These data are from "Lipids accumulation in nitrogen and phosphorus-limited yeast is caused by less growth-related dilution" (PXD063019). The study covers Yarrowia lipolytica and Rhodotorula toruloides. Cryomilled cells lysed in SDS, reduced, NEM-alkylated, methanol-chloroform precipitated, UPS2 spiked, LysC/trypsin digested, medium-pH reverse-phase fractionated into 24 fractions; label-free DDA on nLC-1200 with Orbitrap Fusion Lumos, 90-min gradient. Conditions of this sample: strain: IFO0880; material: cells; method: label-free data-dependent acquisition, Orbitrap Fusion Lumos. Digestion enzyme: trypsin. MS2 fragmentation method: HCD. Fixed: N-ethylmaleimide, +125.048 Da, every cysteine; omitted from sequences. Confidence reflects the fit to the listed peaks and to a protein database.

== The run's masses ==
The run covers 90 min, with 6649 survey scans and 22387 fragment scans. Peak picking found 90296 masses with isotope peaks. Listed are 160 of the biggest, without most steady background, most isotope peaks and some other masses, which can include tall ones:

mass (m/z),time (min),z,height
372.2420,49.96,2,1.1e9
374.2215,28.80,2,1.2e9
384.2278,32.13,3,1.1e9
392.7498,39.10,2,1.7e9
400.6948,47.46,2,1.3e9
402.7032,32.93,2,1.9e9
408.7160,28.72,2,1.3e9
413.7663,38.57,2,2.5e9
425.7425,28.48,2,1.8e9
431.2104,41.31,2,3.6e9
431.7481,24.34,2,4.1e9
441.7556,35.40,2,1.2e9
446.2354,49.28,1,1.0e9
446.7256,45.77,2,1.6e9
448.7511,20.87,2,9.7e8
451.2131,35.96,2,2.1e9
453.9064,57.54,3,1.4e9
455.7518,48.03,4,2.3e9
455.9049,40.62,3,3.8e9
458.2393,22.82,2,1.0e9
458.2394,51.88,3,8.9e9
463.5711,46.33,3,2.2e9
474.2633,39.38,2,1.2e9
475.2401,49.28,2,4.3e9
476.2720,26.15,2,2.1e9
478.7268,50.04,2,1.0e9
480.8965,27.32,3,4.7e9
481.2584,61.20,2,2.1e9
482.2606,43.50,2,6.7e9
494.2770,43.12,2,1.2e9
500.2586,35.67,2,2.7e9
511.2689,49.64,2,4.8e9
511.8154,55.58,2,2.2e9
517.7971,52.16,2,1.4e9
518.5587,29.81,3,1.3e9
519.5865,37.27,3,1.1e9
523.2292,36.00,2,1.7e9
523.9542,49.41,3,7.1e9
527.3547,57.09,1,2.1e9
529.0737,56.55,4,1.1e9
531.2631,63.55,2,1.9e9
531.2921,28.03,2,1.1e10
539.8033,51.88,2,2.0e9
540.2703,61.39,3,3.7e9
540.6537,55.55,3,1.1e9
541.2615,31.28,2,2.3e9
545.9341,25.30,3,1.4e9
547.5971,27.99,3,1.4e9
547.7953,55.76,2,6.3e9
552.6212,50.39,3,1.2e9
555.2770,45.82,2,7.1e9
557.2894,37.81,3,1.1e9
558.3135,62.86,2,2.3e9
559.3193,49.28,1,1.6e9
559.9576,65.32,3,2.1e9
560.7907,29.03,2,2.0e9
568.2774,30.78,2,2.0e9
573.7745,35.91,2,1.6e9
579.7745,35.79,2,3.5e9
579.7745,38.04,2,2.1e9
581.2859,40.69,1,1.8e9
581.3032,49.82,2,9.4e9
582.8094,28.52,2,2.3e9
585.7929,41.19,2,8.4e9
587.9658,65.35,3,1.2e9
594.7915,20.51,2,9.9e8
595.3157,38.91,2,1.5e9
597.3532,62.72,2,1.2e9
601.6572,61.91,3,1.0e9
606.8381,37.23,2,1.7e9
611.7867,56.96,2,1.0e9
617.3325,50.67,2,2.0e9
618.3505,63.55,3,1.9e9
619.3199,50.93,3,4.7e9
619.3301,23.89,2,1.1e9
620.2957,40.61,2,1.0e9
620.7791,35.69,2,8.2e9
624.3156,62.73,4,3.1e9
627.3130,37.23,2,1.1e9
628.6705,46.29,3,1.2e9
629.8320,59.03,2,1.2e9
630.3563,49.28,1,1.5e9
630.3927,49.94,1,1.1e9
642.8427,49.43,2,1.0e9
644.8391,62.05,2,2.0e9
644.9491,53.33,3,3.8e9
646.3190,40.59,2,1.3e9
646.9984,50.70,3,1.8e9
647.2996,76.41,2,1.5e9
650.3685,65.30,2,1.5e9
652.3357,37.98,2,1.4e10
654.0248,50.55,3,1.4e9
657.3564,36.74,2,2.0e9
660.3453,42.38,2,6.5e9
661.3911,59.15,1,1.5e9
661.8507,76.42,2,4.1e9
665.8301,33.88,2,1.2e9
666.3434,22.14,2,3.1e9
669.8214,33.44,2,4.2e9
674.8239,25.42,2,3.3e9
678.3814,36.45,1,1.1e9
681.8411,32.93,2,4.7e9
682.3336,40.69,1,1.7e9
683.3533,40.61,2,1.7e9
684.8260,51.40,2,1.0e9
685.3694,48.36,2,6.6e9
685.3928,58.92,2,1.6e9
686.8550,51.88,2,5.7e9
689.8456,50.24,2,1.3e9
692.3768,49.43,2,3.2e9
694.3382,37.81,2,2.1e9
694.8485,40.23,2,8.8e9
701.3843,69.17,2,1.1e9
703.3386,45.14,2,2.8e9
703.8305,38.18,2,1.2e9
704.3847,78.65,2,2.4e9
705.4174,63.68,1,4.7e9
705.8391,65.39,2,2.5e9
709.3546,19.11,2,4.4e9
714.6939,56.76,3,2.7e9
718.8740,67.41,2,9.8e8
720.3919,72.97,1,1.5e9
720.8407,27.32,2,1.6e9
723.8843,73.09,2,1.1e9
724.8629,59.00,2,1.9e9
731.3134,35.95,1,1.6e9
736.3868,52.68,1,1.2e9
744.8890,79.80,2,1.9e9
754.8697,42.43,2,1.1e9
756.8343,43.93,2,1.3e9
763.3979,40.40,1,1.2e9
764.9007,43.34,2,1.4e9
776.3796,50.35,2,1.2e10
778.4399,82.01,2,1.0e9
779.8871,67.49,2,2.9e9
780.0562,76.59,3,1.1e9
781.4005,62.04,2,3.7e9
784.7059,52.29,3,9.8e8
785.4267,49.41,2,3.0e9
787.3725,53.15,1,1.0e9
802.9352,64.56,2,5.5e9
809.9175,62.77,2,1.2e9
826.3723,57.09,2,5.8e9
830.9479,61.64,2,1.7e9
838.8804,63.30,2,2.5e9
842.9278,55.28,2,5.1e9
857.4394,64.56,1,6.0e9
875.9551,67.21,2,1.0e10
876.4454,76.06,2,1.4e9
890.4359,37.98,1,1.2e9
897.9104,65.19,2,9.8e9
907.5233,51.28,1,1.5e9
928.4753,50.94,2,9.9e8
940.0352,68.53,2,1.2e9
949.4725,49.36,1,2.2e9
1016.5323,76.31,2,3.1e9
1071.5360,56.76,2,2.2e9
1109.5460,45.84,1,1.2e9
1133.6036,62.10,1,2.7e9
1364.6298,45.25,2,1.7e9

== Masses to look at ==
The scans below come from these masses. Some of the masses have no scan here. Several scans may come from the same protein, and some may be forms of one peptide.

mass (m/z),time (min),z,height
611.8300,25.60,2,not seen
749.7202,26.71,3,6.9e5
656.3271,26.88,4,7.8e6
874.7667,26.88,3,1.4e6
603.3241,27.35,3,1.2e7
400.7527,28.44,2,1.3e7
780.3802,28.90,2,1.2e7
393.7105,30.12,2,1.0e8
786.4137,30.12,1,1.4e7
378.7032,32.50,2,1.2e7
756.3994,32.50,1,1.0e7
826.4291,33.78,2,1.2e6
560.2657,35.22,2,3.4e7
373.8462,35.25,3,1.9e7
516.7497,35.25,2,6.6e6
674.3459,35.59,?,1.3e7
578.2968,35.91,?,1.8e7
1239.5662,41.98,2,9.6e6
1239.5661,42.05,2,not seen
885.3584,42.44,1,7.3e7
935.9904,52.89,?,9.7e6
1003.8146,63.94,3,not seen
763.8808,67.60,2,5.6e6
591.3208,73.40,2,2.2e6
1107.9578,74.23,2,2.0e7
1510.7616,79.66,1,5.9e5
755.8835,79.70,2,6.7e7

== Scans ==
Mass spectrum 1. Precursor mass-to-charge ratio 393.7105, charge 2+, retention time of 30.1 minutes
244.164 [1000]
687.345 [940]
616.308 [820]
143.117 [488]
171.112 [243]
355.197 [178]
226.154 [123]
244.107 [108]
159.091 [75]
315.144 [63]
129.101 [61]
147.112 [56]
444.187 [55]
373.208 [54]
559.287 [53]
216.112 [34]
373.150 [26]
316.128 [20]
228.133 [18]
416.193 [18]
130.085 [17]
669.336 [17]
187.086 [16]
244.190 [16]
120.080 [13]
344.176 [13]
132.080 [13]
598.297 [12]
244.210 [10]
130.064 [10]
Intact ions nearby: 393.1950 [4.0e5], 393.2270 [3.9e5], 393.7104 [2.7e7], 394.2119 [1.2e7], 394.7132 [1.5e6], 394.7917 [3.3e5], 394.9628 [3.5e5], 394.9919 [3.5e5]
Proposed sequence: VAGWEPK
Confidence in the match: 99%
Protein: NADH dehydrogenase [ubiquinone] 1 alpha subcomplex subunit (FGENESH: predicted gene_6.369, A0A0K3CK36)
Interpreted peaks:
- 244.164: y(2)
- 687.345: y(6)
- 616.308: y(5)
- 143.117: a(2)
- 171.112: b(2)
- 355.197: y(3)-H2O
- 226.154: y(2)-H2O
- 244.107: internal GW
- 159.091: imm. W
- 315.144: internal AGW
- 129.101: y(1)-H2O
- 147.112: y(1)
- 444.187: internal AGWE
- 373.208: y(3)
- 559.287: y(4)
- 216.112: internal GW-CO
- 373.150: internal GWE
- 316.128: internal WE
- 228.133: b(3)
- 130.085: y(1)-NH3
- 669.336: y(6)-H2O
- 344.176: y(6)^2+
- 598.297: y(5)-H2O

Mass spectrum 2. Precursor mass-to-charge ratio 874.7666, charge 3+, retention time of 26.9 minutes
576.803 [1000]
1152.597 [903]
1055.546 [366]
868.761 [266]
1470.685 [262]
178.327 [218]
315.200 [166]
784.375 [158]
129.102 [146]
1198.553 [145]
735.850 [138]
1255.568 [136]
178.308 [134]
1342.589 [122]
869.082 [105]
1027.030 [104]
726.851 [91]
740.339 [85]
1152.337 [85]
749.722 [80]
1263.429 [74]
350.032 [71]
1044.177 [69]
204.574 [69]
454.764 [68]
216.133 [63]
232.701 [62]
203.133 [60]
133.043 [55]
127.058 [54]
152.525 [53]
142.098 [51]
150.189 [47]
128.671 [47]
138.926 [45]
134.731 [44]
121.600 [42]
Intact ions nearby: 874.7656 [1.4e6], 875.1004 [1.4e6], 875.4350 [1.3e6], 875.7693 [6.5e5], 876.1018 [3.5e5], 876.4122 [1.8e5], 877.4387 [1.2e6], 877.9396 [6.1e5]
Proposed sequence: SSSNHGGLGSSVGAGSKPPASASAAGGAPAK
Confidence in the match: 90%
Protein: Maintenance of telomere capping protein 1 (FGENESH: predicted gene_8.230, A0A0K3CFL7)
Interpreted peaks:
- 576.803: y(14)^2+
- 1152.597: y(14)
- 1055.546: y(13)
- 868.761: p-H2O^3+
- 1470.685: b(17)
- 315.200: y(3)
- 784.375: b(18)^2+
- 129.102: y(1)-H2O
- 1198.553: b(14)
- 735.850: b(17)^2+
- 1255.568: b(15)
- 1342.589: b(16)
- 869.082: p-NH3^3+
- 1027.030: y(25)^2+
- 726.851: b(17)-H2O^2+
- 740.339: b(8)
- 216.133: internal SK

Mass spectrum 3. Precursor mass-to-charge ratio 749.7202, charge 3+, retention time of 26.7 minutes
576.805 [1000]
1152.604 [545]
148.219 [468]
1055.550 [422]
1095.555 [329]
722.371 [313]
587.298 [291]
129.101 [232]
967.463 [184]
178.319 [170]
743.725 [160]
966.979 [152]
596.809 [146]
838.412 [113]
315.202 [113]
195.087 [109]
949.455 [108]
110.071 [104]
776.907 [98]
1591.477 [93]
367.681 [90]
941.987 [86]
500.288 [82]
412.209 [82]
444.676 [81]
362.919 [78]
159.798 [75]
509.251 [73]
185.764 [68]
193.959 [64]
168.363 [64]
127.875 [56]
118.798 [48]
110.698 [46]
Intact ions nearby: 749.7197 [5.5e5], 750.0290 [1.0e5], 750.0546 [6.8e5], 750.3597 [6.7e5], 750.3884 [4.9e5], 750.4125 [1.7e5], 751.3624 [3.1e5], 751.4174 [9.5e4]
Relative to scan 2, the neutral mass is about 375.14 Da lighter. Recurring here: scan 2's y(3), y(13), y(14) and y(14)^2+. Moved by the same mass, divided by the ion's charge: scan 2's b(16) to 967.463 (b(12) here), b(17) to 1095.555 (b(13) here), b(18)^2+ to 596.809 (b(14)^2+ here).
Proposed sequence: HGGLGSSVGAGSKPPASASAAGGAPAK
Confidence in the match: 90%
Protein: Maintenance of telomere capping protein 1 (FGENESH: predicted gene_8.230, A0A0K3CFL7)
Interpreted peaks:
- 576.805: y(14)^2+
- 1152.604: y(14)
- 1055.550: y(13)
- 1095.555: b(13)
- 129.101: y(1)-H2O
- 967.463: b(12)
- 743.725: p-H2O^3+
- 966.979: b(24)^2+
- 596.809: b(14)^2+
- 315.202: y(3)
- 195.087: b(2)
- 949.455: b(12)-H2O
- 110.071: imm. H
- 776.907: y(19)^2+
- 367.681: b(9)-H2O^2+
- 941.987: y(23)^2+
- 500.288: y(6)
- 412.209: b(10)^2+
- 509.251: b(6)

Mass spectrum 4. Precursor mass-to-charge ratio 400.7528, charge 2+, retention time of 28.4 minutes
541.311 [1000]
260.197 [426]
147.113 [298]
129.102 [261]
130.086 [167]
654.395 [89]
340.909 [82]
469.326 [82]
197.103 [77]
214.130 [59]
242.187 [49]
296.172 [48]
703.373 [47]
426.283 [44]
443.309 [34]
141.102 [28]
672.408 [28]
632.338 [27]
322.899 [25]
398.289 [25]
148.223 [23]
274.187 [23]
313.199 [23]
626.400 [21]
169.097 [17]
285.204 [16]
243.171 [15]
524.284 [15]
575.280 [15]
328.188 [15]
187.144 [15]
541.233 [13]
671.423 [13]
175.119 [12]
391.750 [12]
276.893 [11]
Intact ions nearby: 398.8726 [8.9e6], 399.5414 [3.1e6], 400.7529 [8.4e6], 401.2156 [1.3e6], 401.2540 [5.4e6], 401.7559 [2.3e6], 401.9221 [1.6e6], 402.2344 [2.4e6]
Proposed sequence: GRVLDLK
Confidence in the match: 99%
Protein: RNA helicase (RHTO0S_01e13058g, A0A061AER2)
Interpreted peaks:
- 541.311: b(5)
- 260.197: y(2)
- 147.113: y(1)
- 129.102: y(1)-H2O
- 130.086: y(1)-NH3
- 654.395: b(6)
- 197.103: b(2)-NH3
- 214.130: b(2)
- 242.187: y(2)-H2O
- 296.172: b(3)-NH3
- 426.283: b(4)
- 398.289: a(4)
- 313.199: b(3)
- 626.400: a(6)
- 285.204: a(3)
- 243.171: y(2)-NH3
- 524.284: b(5)-NH3
- 328.188: internal VLD
- 391.750: p-H2O^2+

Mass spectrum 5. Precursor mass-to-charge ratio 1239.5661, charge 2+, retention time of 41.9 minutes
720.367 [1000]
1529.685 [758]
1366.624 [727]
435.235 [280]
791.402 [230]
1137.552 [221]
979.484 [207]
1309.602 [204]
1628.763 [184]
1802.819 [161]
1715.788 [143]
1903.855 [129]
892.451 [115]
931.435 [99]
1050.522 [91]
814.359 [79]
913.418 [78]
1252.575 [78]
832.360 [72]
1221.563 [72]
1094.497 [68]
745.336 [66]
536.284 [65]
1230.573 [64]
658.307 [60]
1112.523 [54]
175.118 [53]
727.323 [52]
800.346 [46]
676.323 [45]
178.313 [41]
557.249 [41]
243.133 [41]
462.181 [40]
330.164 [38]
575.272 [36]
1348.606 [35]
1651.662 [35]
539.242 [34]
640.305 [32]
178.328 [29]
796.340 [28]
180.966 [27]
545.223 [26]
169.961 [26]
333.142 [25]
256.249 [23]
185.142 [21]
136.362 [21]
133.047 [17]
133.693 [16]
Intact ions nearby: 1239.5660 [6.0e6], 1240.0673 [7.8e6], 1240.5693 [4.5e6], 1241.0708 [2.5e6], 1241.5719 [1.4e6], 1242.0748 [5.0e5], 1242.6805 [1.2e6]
Proposed sequence: IESSSATSSVYGGDSASTAPSTPYR
Confidence in the match: 99%
Protein: HTH CENPB-type domain-containing protein (FGENESH: predicted gene_14.44, A0A0K3CNR3)
Interpreted peaks:
- 720.367: y(6)
- 1529.685: y(15)
- 1366.624: y(14)
- 435.235: y(3)
- 791.402: y(7)
- 1137.552: y(11)
- 979.484: y(9)
- 1309.602: y(13)
- 1628.763: y(16)
- 1802.819: y(18)
- 1715.788: y(17)
- 1903.855: y(19)
- 892.451: y(8)
- 931.435: b(10)-H2O
- 1050.522: y(10)
- 1252.575: y(12)
- 832.360: b(9)-H2O
- 1094.497: b(11)-H2O
- 745.336: b(8)-H2O
- 536.284: y(4)
- 1230.573: p-H2O^2+
- 658.307: b(7)-H2O
- 175.118: y(1)
- 243.133: b(2)
- 330.164: b(3)
- 575.272: b(6)
- 1348.606: y(14)-H2O
- 333.142: internal SSSA

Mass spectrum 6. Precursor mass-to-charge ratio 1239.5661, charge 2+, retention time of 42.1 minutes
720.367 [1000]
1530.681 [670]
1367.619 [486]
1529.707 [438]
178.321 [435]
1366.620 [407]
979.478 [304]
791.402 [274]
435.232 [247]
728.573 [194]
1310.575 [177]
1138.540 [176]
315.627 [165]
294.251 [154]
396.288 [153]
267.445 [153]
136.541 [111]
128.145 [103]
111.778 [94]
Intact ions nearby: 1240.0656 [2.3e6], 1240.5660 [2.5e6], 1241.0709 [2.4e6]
The same precursor as scan 5 and at about the same time. Recurring here: scan 5's y(3), y(6), y(7), y(9), y(14) and y(15).
Proposed sequence: IESSSATSSVYGGDSASTAPSTPYR
Confidence in the match: 90%
Protein: HTH CENPB-type domain-containing protein (FGENESH: predicted gene_14.44, A0A0K3CNR3)
Interpreted peaks:
- 720.367: y(6)
- 1367.619: y(14) M+1
- 1529.707: y(15)
- 1366.620: y(14)
- 979.478: y(9)
- 791.402: y(7)
- 435.232: y(3)

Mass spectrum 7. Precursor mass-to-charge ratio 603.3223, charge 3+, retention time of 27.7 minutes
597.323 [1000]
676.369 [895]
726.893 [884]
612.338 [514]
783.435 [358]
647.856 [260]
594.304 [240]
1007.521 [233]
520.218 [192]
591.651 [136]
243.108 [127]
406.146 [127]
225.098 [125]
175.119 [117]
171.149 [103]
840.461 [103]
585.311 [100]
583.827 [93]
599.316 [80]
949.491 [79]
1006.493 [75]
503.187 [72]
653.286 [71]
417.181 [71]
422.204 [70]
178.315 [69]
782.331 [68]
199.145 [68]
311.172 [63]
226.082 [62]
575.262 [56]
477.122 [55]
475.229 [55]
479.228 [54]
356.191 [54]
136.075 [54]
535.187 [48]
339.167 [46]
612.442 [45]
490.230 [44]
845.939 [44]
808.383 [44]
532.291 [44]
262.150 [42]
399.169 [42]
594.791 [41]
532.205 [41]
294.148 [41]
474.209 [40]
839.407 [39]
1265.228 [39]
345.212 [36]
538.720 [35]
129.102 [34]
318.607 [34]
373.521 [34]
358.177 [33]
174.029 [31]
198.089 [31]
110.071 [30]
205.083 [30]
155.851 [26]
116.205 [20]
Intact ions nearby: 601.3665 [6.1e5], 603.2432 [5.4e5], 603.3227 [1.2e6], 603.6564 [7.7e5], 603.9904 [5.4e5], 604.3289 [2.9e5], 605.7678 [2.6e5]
Proposed sequence: QNLTGAGGTGAAGQVPPRR
Confidence in the match: 90%
Protein: Maintenance of telomere capping protein 1 (FGENESH: predicted gene_8.230, A0A0K3CFL7)
Interpreted peaks:
- 597.323: p-H2O^3+
- 676.369: y(15)^2+
- 726.893: y(16)^2+
- 612.338: y(13)^2+
- 783.435: y(17)^2+
- 647.856: y(14)^2+
- 243.108: b(2)
- 225.098: b(2)-H2O
- 175.119: y(1)
- 840.461: y(18)^2+
- 585.311: b(6)
- 583.827: y(12)^2+
- 226.082: b(2)-NH3
- 356.191: b(3)
- 339.167: b(3)-NH3
- 839.407: b(10)-H2O

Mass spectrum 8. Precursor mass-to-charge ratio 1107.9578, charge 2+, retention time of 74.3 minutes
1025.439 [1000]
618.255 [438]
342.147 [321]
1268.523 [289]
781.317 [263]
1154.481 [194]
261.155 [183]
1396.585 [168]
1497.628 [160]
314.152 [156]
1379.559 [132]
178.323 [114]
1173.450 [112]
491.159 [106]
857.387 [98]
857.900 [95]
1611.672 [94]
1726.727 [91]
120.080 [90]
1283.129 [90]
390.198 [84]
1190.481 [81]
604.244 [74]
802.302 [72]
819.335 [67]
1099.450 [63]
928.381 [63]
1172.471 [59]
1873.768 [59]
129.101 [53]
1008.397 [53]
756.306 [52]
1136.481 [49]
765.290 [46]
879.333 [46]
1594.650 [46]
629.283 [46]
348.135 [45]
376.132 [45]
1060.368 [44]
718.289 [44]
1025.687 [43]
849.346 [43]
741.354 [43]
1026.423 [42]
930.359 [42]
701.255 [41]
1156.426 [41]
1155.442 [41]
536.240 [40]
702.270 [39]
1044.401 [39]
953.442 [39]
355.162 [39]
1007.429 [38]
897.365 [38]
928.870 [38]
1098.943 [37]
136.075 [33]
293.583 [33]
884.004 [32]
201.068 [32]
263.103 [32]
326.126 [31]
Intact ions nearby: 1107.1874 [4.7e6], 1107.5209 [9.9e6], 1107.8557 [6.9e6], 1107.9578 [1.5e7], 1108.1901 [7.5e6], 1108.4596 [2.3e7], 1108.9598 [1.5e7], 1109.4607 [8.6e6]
Proposed sequence: LCFDNTQNEPFYCENK
Confidence in the match: 99%
Protein: RHTO0S10e01728g1_1 (RHTO0S_10e01728g, A0A061BAD6)
Interpreted peaks:
- 1025.439: y(7)
- 618.255: y(4)
- 342.147: b(2)
- 1268.523: y(9)
- 781.317: y(5)
- 1154.481: y(8)
- 261.155: y(2)
- 1396.585: y(10)
- 1497.628: y(11)
- 314.152: a(2)
- 1379.559: y(10)-NH3
- 1173.450: b(9)-NH3
- 491.159: internal CFD
- 1611.672: y(12)
- 120.080: imm. F
- 390.198: y(3)
- 1190.481: b(9)
- 604.244: b(4)
- 802.302: b(6)-NH3
- 819.335: b(6)
- 1099.450: p-NH3^2+
- 928.381: y(6)
- 1172.471: b(9)-H2O
- 1873.768: y(14)
- 129.101: y(1)-H2O
- 765.290: internal PFYCE
- 879.333: internal PFYCEN
- 1594.650: y(12)-NH3
- 348.135: internal CF-CO
- 376.132: internal CF
- 718.289: b(5)
- 930.359: b(7)-NH3
- 701.255: b(5)-NH3
- 1044.401: b(8)-NH3
- 1007.429: y(7)-H2O
- 928.870: y(14)-NH3^2+
- 1098.943: p-H2O^2+
- 136.075: imm. Y
- 263.103: internal FD

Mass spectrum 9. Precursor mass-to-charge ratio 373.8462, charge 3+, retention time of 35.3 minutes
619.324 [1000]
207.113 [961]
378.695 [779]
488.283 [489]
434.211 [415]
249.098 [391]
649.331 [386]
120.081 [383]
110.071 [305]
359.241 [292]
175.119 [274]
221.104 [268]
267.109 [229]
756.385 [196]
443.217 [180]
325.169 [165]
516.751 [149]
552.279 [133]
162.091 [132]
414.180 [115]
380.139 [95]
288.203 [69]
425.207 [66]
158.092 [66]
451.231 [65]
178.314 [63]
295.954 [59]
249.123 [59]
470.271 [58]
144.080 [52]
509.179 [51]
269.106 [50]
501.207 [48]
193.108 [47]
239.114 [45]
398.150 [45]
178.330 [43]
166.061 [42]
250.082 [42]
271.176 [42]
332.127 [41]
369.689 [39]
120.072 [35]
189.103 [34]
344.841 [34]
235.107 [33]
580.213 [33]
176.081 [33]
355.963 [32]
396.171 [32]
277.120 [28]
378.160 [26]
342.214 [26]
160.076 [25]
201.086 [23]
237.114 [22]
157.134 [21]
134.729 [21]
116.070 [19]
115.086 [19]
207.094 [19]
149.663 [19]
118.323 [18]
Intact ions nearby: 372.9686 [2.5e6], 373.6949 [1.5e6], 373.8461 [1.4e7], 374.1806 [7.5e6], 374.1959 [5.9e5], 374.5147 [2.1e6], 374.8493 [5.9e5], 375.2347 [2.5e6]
Proposed sequence: SFEHMEAIR
Confidence in the match: 99%
Protein: RNA helicase (RHTO0S_01e13058g, A0A061AER2)
Interpreted peaks:
- 619.324: y(5)
- 207.113: a(2)
- 378.695: y(6)^2+
- 488.283: y(4)
- 434.211: y(7)-H2O^2+
- 249.098: internal EH-H2O
- 120.081: imm. F
- 110.071: imm. H
- 359.241: y(3)
- 175.119: y(1)
- 267.109: internal EH
- 756.385: y(6)
- 443.217: y(7)^2+
- 516.751: y(8)^2+
- 414.180: internal FEH
- 380.139: internal EHM-H2O
- 288.203: y(2)
- 158.092: y(1)-NH3
- 249.123: internal FE-CO
- 470.271: y(4)-H2O
- 269.106: internal HM
- 501.207: b(4)
- 239.114: internal EH-CO
- 398.150: internal EHM
- 271.176: y(2)-NH3
- 332.127: internal MEA
- 369.689: y(6)-H2O^2+
- 235.107: b(2)
- 277.120: internal FE
- 342.214: y(3)-NH3
- 201.086: internal EA

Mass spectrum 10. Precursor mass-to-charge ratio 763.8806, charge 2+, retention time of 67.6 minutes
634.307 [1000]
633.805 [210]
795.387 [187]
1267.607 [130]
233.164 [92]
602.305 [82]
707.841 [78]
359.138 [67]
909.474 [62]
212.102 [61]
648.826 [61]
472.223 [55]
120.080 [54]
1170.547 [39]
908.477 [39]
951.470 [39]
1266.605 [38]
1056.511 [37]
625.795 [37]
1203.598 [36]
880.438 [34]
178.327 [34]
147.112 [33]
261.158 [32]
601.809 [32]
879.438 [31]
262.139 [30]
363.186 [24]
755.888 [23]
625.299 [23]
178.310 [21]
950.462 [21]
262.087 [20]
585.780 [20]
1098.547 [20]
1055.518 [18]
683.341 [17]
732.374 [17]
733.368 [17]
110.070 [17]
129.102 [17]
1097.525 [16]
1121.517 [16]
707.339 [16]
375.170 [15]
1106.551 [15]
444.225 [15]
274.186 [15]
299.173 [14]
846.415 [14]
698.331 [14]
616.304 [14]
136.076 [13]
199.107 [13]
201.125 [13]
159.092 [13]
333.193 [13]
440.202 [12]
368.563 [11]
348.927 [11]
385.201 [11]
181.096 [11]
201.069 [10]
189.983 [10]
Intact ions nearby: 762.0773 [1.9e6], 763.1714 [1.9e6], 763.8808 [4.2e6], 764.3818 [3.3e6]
Proposed sequence: LFPNM[+15.9949]LPSTFTDK
Confidence in the match: 99%
Protein: Mitochondrial proton/calcium exchanger protein (FGENESH: predicted gene_7.365, A0A0K3CEH2)
Interpreted peaks:
- 633.805: y(11)^2+
- 795.387: y(7)
- 233.164: a(2)
- 359.138: internal PNM[+15.9949]
- 472.223: internal PNM[+15.9949]L
- 120.080: imm. F
- 908.477: y(8)
- 1266.605: y(11)
- 147.112: y(1)
- 261.158: b(2)
- 601.809: y(11)-CH4SO^2+
- 262.139: y(2)
- 363.186: y(3)
- 625.299: y(11)-NH3^2+
- 1055.518: y(9)
- 732.374: b(6)
- 129.102: y(1)-H2O
- 707.339: y(12)^2+
- 375.170: internal NM[+15.9949]L
- 698.331: y(6)

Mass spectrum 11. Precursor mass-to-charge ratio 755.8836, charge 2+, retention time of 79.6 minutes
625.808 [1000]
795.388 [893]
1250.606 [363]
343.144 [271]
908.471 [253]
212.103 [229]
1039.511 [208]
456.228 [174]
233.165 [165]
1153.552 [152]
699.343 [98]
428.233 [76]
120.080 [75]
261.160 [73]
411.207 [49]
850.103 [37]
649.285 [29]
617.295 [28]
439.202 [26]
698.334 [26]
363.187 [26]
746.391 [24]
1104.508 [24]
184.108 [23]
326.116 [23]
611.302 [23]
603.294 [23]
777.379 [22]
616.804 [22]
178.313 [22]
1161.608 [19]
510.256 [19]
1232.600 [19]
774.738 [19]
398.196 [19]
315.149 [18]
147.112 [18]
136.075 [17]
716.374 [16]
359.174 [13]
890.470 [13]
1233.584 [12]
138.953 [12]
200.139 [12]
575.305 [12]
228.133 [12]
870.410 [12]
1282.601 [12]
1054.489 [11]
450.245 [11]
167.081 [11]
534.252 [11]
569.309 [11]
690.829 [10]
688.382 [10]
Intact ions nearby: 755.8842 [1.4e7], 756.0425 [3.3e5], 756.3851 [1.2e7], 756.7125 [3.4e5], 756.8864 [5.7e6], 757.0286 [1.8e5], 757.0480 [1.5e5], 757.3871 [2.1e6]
Relative to scan 10, the neutral mass is about 15.99 Da lighter. Recurring here: scan 10's b(2), y(1), y(3), y(6), y(7) and y(8). Moved by the same mass, divided by the ion's charge: that scan's b(6) to 716.374, y(9) to 1039.511, y(11) to 1250.606, y(11)^2+ to 625.808, y(12)^2+ to 699.343.
Proposed sequence: LFPNMLPSTFTDK
Confidence in the match: 99%
Protein: Mitochondrial proton/calcium exchanger protein (FGENESH: predicted gene_7.365, A0A0K3CEH2)
Interpreted peaks:
- 625.808: y(11)^2+
- 795.388: y(7)
- 1250.606: y(11)
- 343.144: internal PNM
- 908.471: y(8)
- 212.103: internal PN
- 1039.511: y(9)
- 456.228: internal PNML
- 233.165: a(2)
- 1153.552: y(10)
- 699.343: y(12)^2+
- 120.080: imm. F
- 261.160: b(2)
- 649.285: internal PSTFTD
- 617.295: y(11)-NH3^2+
- 698.334: y(6)
- 363.187: y(3)
- 184.108: internal PN-CO
- 611.302: y(5)
- 603.294: b(5)
- 777.379: y(7)-H2O
- 616.804: y(11)-H2O^2+
- 510.256: y(4)
- 1232.600: b(11)-NH3
- 398.196: y(7)^2+
- 147.112: y(1)
- 716.374: b(6)
- 359.174: internal NML
- 1233.584: y(11)-NH3
- 534.252: internal PSTFT
- 690.829: y(12)-NH3^2+
- 688.382: a(6)

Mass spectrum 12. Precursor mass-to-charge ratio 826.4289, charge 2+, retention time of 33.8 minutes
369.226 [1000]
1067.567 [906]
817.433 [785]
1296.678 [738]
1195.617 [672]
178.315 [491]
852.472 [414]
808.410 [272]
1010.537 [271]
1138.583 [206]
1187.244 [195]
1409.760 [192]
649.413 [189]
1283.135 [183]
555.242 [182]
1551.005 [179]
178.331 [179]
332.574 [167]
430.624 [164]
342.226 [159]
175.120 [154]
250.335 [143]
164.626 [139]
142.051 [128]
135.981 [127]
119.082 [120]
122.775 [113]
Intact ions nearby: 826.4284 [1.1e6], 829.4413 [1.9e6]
Proposed sequence: QNLTGAGGTGAAGQVPPR
Confidence in the match: 99%
Protein: Maintenance of telomere capping protein 1 (FGENESH: predicted gene_8.230, A0A0K3CFL7)
Interpreted peaks:
- 369.226: y(3)
- 1067.567: y(12)
- 817.433: p-H2O^2+
- 1296.678: y(15)
- 1195.617: y(14)
- 852.472: y(9)
- 1010.537: y(11)
- 1409.760: y(16)
- 175.120: y(1)

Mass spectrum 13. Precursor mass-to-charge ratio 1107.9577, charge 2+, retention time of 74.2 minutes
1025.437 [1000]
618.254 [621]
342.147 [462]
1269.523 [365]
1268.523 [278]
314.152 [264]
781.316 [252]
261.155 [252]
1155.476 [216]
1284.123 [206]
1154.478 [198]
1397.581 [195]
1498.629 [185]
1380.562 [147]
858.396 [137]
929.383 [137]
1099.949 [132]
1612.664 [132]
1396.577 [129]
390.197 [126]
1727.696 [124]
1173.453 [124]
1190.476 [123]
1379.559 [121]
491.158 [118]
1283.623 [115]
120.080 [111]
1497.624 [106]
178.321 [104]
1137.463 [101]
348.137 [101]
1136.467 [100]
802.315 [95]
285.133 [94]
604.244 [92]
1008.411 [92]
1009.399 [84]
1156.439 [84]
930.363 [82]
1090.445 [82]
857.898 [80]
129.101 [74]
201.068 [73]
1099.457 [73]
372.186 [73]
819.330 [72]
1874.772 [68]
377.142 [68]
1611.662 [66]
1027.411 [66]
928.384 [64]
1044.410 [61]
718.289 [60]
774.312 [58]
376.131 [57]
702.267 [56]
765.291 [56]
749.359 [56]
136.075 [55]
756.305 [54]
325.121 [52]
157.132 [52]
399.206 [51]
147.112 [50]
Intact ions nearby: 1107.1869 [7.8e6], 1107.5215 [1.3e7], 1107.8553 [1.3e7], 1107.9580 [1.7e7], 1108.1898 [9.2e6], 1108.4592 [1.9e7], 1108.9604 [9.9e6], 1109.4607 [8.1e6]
The same precursor as scan 8 and at about the same time. Recurring here: that scan's y(5), y(6), y(7), y(8), y(9), y(10), y(11) and y(12).
Proposed sequence: LCFDNTQNEPFYCENK
Confidence in the match: 99%
Protein: RHTO0S10e01728g1_1 (RHTO0S_10e01728g, A0A061BAD6)
Interpreted peaks:
- 1025.437: y(7)
- 618.254: y(4)
- 342.147: b(2)
- 1269.523: b(10)-H2O
- 1268.523: y(9)
- 314.152: a(2)
- 781.316: y(5)
- 261.155: y(2)
- 1155.476: y(8) M+1
- 1154.478: y(8)
- 1397.581: y(10) M+1
- 1498.629: y(11) M+1
- 1380.562: y(10)-NH3 M+1
- 929.383: b(7)-H2O
- 1396.577: y(10)
- 390.197: y(3)
- 1173.453: b(9)-NH3
- 1190.476: b(9)
- 1379.559: y(10)-NH3
- 491.158: internal CFD
- 120.080: imm. F
- 1497.624: y(11)
- 1137.463: y(8)-H2O M+1
- 348.137: internal CF-CO
- 1136.467: y(8)-H2O
- 604.244: b(4)
- 1008.411: y(7)-NH3
- 930.363: b(7)-NH3
- 129.101: y(1)-H2O
- 372.186: y(3)-H2O
- 819.330: b(6)
- 377.142: internal FDN
- 1611.662: y(12)
- 928.384: y(6)
- 1044.410: b(8)-NH3
- 718.289: b(5)
- 376.131: internal CF
- 765.291: internal PFYCE
- 136.075: imm. Y
- 147.112: y(1)

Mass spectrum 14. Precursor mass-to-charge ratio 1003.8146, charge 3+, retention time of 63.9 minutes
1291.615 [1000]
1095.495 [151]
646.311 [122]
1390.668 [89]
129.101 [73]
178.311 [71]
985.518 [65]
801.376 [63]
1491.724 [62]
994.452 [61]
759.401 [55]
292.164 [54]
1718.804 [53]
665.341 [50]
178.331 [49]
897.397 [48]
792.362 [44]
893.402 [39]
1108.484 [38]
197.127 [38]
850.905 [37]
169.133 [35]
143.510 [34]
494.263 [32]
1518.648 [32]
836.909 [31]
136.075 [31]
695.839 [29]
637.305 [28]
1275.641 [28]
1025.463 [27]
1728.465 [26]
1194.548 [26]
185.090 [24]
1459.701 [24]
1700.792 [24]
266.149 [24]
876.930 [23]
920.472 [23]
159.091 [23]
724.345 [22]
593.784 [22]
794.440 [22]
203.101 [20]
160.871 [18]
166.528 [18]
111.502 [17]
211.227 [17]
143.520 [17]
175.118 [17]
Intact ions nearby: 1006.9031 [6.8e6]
Proposed sequence: TTYKPPAPSSSSADGATVPVTTCPVYMR
Confidence in the match: 99%
Protein: Maintenance of telomere capping protein 1 (FGENESH: predicted gene_8.230, A0A0K3CFL7)
Interpreted peaks:
- 1291.615: y(10)
- 1095.495: y(8)
- 646.311: y(10)^2+
- 1390.668: b(14)
- 801.376: b(17)-H2O^2+
- 1491.724: y(12)
- 994.452: y(7)
- 759.401: b(7)
- 292.164: internal YK
- 1718.804: b(18)
- 665.341: y(5)
- 893.402: y(6)
- 197.127: internal VP
- 850.905: b(18)-H2O^2+
- 169.133: internal VP-CO
- 494.263: b(4)
- 136.075: imm. Y
- 695.839: b(14)^2+
- 637.305: y(10)-H2O^2+
- 1275.641: b(13)
- 1025.463: y(19)-NH3^2+
- 1194.548: y(9)
- 185.090: b(2)-H2O
- 1700.792: b(18)-H2O
- 266.149: internal PPA
- 724.345: b(15)^2+
- 593.784: b(12)-H2O^2+
- 203.101: b(2)
- 175.118: y(1)

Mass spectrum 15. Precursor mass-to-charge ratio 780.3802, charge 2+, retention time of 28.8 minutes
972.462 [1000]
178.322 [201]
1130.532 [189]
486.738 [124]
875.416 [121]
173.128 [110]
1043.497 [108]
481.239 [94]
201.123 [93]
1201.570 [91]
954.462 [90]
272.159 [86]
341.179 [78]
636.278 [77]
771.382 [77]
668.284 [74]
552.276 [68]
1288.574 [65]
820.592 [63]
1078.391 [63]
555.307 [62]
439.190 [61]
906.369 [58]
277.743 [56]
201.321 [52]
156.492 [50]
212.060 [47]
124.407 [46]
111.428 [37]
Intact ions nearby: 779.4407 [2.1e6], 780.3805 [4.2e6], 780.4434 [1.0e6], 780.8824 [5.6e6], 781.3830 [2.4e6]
Proposed sequence: SIASASAPPAASEDASK
Confidence in the match: 99%
Protein: Maintenance of telomere capping protein 1 (FGENESH: predicted gene_8.230, A0A0K3CFL7)
Interpreted peaks:
- 972.462: y(10)
- 1130.532: y(12)
- 486.738: y(10)^2+
- 875.416: y(9)
- 173.128: a(2)
- 1043.497: y(11)
- 201.123: b(2)
- 1201.570: y(13)
- 954.462: y(10)-H2O
- 272.159: b(3)
- 341.179: b(4)-H2O
- 636.278: y(6)
- 771.382: p-H2O^2+

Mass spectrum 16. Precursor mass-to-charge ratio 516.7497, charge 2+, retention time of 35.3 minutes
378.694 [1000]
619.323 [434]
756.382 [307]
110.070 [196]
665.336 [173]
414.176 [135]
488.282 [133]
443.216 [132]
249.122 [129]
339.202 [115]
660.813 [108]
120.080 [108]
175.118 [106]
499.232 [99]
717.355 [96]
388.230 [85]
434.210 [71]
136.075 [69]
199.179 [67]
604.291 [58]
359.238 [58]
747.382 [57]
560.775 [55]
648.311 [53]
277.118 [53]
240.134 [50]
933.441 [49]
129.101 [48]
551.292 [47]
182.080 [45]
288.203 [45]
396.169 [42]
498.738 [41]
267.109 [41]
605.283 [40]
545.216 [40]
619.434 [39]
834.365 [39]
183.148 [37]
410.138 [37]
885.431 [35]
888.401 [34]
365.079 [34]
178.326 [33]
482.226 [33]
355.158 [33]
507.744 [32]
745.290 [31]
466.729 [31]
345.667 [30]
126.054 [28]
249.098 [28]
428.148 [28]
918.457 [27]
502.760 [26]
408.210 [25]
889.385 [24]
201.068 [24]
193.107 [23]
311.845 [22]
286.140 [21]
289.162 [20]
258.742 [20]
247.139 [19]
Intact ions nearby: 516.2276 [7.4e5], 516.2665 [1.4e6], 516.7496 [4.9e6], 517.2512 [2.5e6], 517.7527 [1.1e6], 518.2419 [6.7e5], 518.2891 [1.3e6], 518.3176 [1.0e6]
Against scan 9, the neutral mass is about 87.03 Da lighter. The two peak together, so the shorter may have broken off the longer in the ion source. The peaks in common include scan 9's y(1), y(2), y(3), y(4), y(5), y(6), y(6)^2+ and y(7)^2+. Shifted by that mass: that scan's b(4) to 414.176 (b(3) here).
Proposed sequence: FEHMEAIR
Confidence in the match: 99%
Protein: RNA helicase (RHTO0S_01e13058g, A0A061AER2)
Interpreted peaks:
- 378.694: y(6)^2+
- 619.323: y(5)
- 756.382: y(6)
- 110.070: imm. H
- 414.176: b(3)
- 488.282: y(4)
- 443.216: y(7)^2+
- 249.122: a(2)
- 120.080: imm. F
- 175.118: y(1)
- 434.210: y(7)-H2O^2+
- 359.238: y(3)
- 277.118: b(2)
- 288.203: y(2)
- 396.169: b(3)-H2O
- 267.109: internal EH
- 545.216: b(4)
- 885.431: y(7)
- 507.744: p-H2O^2+
- 745.290: b(6)
- 249.098: internal EH-H2O

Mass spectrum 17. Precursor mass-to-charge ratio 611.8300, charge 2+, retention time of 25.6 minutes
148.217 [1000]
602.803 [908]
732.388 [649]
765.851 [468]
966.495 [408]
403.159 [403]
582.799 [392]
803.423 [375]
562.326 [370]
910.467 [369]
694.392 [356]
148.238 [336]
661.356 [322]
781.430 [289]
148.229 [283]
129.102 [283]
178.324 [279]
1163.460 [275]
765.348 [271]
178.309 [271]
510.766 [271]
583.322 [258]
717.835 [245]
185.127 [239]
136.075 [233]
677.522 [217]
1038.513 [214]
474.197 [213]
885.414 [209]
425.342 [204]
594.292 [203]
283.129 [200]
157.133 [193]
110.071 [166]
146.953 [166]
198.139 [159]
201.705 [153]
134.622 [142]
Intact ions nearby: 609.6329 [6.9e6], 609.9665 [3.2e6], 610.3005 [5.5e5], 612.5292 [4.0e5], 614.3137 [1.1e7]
Proposed sequence: IAQESPLATHR
Confidence in the match: 85%
Protein: Uncharacterized protein (FGENESH: predicted gene_2.684, A0A0K3C7G9)
Interpreted peaks:
- 910.467: y(8)
- 694.392: y(6)
- 781.430: y(7)
- 510.766: y(9)-H2O^2+
- 185.127: b(2)
- 1038.513: y(9)
- 157.133: a(2)
- 110.071: imm. H

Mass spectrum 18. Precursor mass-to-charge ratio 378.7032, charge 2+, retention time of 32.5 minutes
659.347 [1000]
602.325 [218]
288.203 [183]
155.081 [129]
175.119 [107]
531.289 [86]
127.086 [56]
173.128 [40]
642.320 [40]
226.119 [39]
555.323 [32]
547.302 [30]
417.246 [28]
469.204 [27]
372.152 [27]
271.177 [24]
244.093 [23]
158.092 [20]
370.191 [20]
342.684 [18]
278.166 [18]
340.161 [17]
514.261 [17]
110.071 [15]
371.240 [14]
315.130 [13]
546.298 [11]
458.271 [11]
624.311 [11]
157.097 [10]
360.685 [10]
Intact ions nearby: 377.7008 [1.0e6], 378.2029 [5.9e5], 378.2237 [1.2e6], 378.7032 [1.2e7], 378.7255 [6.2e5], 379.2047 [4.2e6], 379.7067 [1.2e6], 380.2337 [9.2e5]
Proposed sequence: PGANEIR
Confidence in the match: 99%
Protein: RNA helicase (RHTO0S_01e13058g, A0A061AER2)
Interpreted peaks:
- 659.347: y(6)
- 602.325: y(5)
- 288.203: y(2)
- 155.081: b(2)
- 175.119: y(1)
- 531.289: y(4)
- 127.086: a(2)
- 642.320: y(6)-NH3
- 226.119: b(3)
- 417.246: y(3)
- 469.204: b(5)
- 372.152: internal GANE
- 271.177: y(2)-NH3
- 244.093: internal NE
- 158.092: y(1)-NH3
- 370.191: p-NH3^2+
- 340.161: b(4)
- 514.261: y(4)-NH3
- 315.130: internal ANE

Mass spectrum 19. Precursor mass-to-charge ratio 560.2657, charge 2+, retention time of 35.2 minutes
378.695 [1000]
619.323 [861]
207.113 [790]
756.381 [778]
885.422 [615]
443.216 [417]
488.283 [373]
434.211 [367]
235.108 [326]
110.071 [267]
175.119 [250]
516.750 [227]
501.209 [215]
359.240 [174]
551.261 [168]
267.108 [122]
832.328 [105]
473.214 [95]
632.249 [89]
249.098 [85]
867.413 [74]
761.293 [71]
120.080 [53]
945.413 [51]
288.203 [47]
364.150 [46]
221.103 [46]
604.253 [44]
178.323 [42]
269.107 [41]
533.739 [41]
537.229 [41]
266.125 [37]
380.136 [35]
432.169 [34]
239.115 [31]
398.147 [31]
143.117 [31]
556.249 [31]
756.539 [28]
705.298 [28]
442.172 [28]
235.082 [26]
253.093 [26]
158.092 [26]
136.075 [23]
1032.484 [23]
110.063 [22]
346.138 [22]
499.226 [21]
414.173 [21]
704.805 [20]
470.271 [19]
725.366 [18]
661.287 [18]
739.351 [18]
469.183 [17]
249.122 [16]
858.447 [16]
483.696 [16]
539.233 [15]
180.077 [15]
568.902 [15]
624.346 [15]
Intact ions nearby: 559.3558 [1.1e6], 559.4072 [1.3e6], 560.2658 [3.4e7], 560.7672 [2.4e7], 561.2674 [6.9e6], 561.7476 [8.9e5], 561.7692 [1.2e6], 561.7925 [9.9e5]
The same neutral mass as scan 9, at another charge and at about the same time. The peaks in common include scan 9's y(2), y(3), y(4), y(5), y(6), y(6)^2+, y(7)^2+ and y(8)^2+.
Proposed sequence: SFEHMEAIR
Confidence in the match: 99%
Protein: RNA helicase (RHTO0S_01e13058g, A0A061AER2)
Interpreted peaks:
- 378.695: y(6)^2+
- 619.323: y(5)
- 207.113: a(2)
- 756.381: y(6)
- 885.422: y(7)
- 443.216: y(7)^2+
- 488.283: y(4)
- 434.211: y(7)-H2O^2+
- 235.108: b(2)
- 110.071: imm. H
- 175.119: y(1)
- 516.750: y(8)^2+
- 501.209: b(4)
- 359.240: y(3)
- 551.261: p-H2O^2+
- 267.108: internal EH
- 832.328: b(7)
- 473.214: b(8)^2+
- 632.249: b(5)
- 249.098: internal EH-H2O
- 867.413: y(7)-H2O
- 761.293: b(6)
- 120.080: imm. F
- 945.413: b(8)
- 288.203: y(2)
- 364.150: b(3)
- 604.253: a(5)
- 269.107: internal HM
- 380.136: internal EHM-H2O
- 239.115: internal EH-CO
- 398.147: internal EHM
- 158.092: y(1)-NH3
- 1032.484: y(8)
- 346.138: b(3)-H2O
- 470.271: y(4)-H2O
- 739.351: y(6)-NH3
- 469.183: internal HMEA

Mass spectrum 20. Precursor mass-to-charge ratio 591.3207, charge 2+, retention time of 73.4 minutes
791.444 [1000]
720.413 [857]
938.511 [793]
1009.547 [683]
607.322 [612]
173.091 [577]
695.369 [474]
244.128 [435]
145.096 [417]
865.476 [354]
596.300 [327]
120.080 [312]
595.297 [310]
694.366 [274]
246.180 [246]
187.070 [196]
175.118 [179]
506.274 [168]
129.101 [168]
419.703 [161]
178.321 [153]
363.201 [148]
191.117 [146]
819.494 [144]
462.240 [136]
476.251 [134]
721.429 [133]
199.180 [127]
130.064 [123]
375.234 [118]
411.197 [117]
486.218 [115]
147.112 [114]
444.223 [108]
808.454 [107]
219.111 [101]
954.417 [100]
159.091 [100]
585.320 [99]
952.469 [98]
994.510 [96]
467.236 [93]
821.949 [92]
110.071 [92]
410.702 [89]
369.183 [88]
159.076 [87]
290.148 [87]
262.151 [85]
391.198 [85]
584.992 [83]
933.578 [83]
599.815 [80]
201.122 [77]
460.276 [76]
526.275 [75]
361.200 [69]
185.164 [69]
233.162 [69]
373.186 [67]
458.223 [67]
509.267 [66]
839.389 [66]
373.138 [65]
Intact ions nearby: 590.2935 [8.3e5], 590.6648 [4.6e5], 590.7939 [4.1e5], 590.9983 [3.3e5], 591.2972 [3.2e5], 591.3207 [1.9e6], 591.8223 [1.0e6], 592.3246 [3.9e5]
Proposed sequence: TAAFALTMLSR
Confidence in the match: 99%
Protein: RNA helicase (RHTO0S_01e13058g, A0A061AER2)
Interpreted peaks:
- 791.444: y(7)
- 720.413: y(6)
- 938.511: y(8)
- 1009.547: y(9)
- 607.322: y(5)
- 173.091: b(2)
- 244.128: b(3)
- 145.096: a(2)
- 120.080: imm. F
- 175.118: y(1)
- 506.274: y(4)
- 363.201: a(4)
- 191.117: internal AF-CO
- 375.234: y(3)
- 444.223: b(5)-H2O
- 219.111: internal AF
- 290.148: internal AAF
- 262.151: y(2)
- 391.198: b(4)
- 201.122: internal LS
- 373.186: b(4)-H2O

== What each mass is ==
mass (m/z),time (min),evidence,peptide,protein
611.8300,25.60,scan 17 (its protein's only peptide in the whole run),IAQESPLATHR,Uncharacterized protein (A0A0K3C7G9) (rests on one peptide)
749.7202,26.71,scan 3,HGGLGSSVGAGSKPPASASAAGGAPAK,Maintenance of telomere capping protein 1 (A0A0K3CFL7)
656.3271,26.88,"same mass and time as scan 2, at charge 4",SSSNHGGLGSSVGAGSKPPASASAAGGAPAK,Maintenance of telomere capping protein 1 (A0A0K3CFL7)
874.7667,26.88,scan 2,SSSNHGGLGSSVGAGSKPPASASAAGGAPAK,Maintenance of telomere capping protein 1 (A0A0K3CFL7)
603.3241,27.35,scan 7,QNLTGAGGTGAAGQVPPRR,Maintenance of telomere capping protein 1 (A0A0K3CFL7)
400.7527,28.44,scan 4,GRVLDLK,RNA helicase (A0A061AER2)
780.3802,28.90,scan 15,SIASASAPPAASEDASK,Maintenance of telomere capping protein 1 (A0A0K3CFL7)
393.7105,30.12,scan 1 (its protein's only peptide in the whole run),VAGWEPK,NADH dehydrogenase [ubiquinone] 1 alpha subcomplex subunit (A0A0K3CK36) (rests on one peptide)
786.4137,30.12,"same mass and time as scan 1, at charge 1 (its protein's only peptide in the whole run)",VAGWEPK,NADH dehydrogenase [ubiquinone] 1 alpha subcomplex subunit (A0A0K3CK36) (rests on one peptide)
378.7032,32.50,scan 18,PGANEIR,RNA helicase (A0A061AER2)
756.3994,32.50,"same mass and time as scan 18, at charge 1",PGANEIR,RNA helicase (A0A061AER2)
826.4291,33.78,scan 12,QNLTGAGGTGAAGQVPPR,Maintenance of telomere capping protein 1 (A0A0K3CFL7)
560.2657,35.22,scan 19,SFEHMEAIR,RNA helicase (A0A061AER2)
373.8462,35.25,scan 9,SFEHMEAIR,RNA helicase (A0A061AER2)
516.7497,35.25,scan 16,FEHMEAIR,RNA helicase (A0A061AER2)
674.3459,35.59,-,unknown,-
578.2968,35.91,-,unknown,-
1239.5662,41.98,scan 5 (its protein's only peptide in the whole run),IESSSATSSVYGGDSASTAPSTPYR,HTH CENPB-type domain-containing protein (A0A0K3CNR3) (rests on one peptide)
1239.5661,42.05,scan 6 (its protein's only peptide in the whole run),IESSSATSSVYGGDSASTAPSTPYR,HTH CENPB-type domain-containing protein (A0A0K3CNR3) (rests on one peptide)
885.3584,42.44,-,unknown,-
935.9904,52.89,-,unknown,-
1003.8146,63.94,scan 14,TTYKPPAPSSSSADGATVPVTTCPVYMR,Maintenance of telomere capping protein 1 (A0A0K3CFL7)
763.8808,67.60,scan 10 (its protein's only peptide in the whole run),LFPNM[+15.9949]LPSTFTDK,Mitochondrial proton/calcium exchanger protein (A0A0K3CEH2) (rests on one peptide)
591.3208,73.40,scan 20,TAAFALTMLSR,RNA helicase (A0A061AER2)
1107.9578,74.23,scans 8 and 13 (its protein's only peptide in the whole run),LCFDNTQNEPFYCENK,RHTO0S10e01728g1_1 (A0A061BAD6) (rests on one peptide)
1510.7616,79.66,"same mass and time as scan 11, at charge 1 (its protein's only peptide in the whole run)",LFPNMLPSTFTDK,Mitochondrial proton/calcium exchanger protein (A0A0K3CEH2) (rests on one peptide)
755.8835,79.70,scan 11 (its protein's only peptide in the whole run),LFPNMLPSTFTDK,Mitochondrial proton/calcium exchanger protein (A0A0K3CEH2) (rests on one peptide)

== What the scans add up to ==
- Scans 2, 3, 7, 12, 14 and 15: 6 peptides of Maintenance of telomere capping protein 1 (FGENESH: predicted gene_8.230, A0A0K3CFL7). These scans cover residues 51-81, 134-152, 191-207 and 406-433 of its 572 residues.
- Scans 4, 9, 16, 18, 19 and 20: 5 peptides of RNA helicase (RHTO0S_01e13058g, A0A061AER2). These scans cover residues 135-145, 217-223, 282-288 and 440-448 of its 476 residues.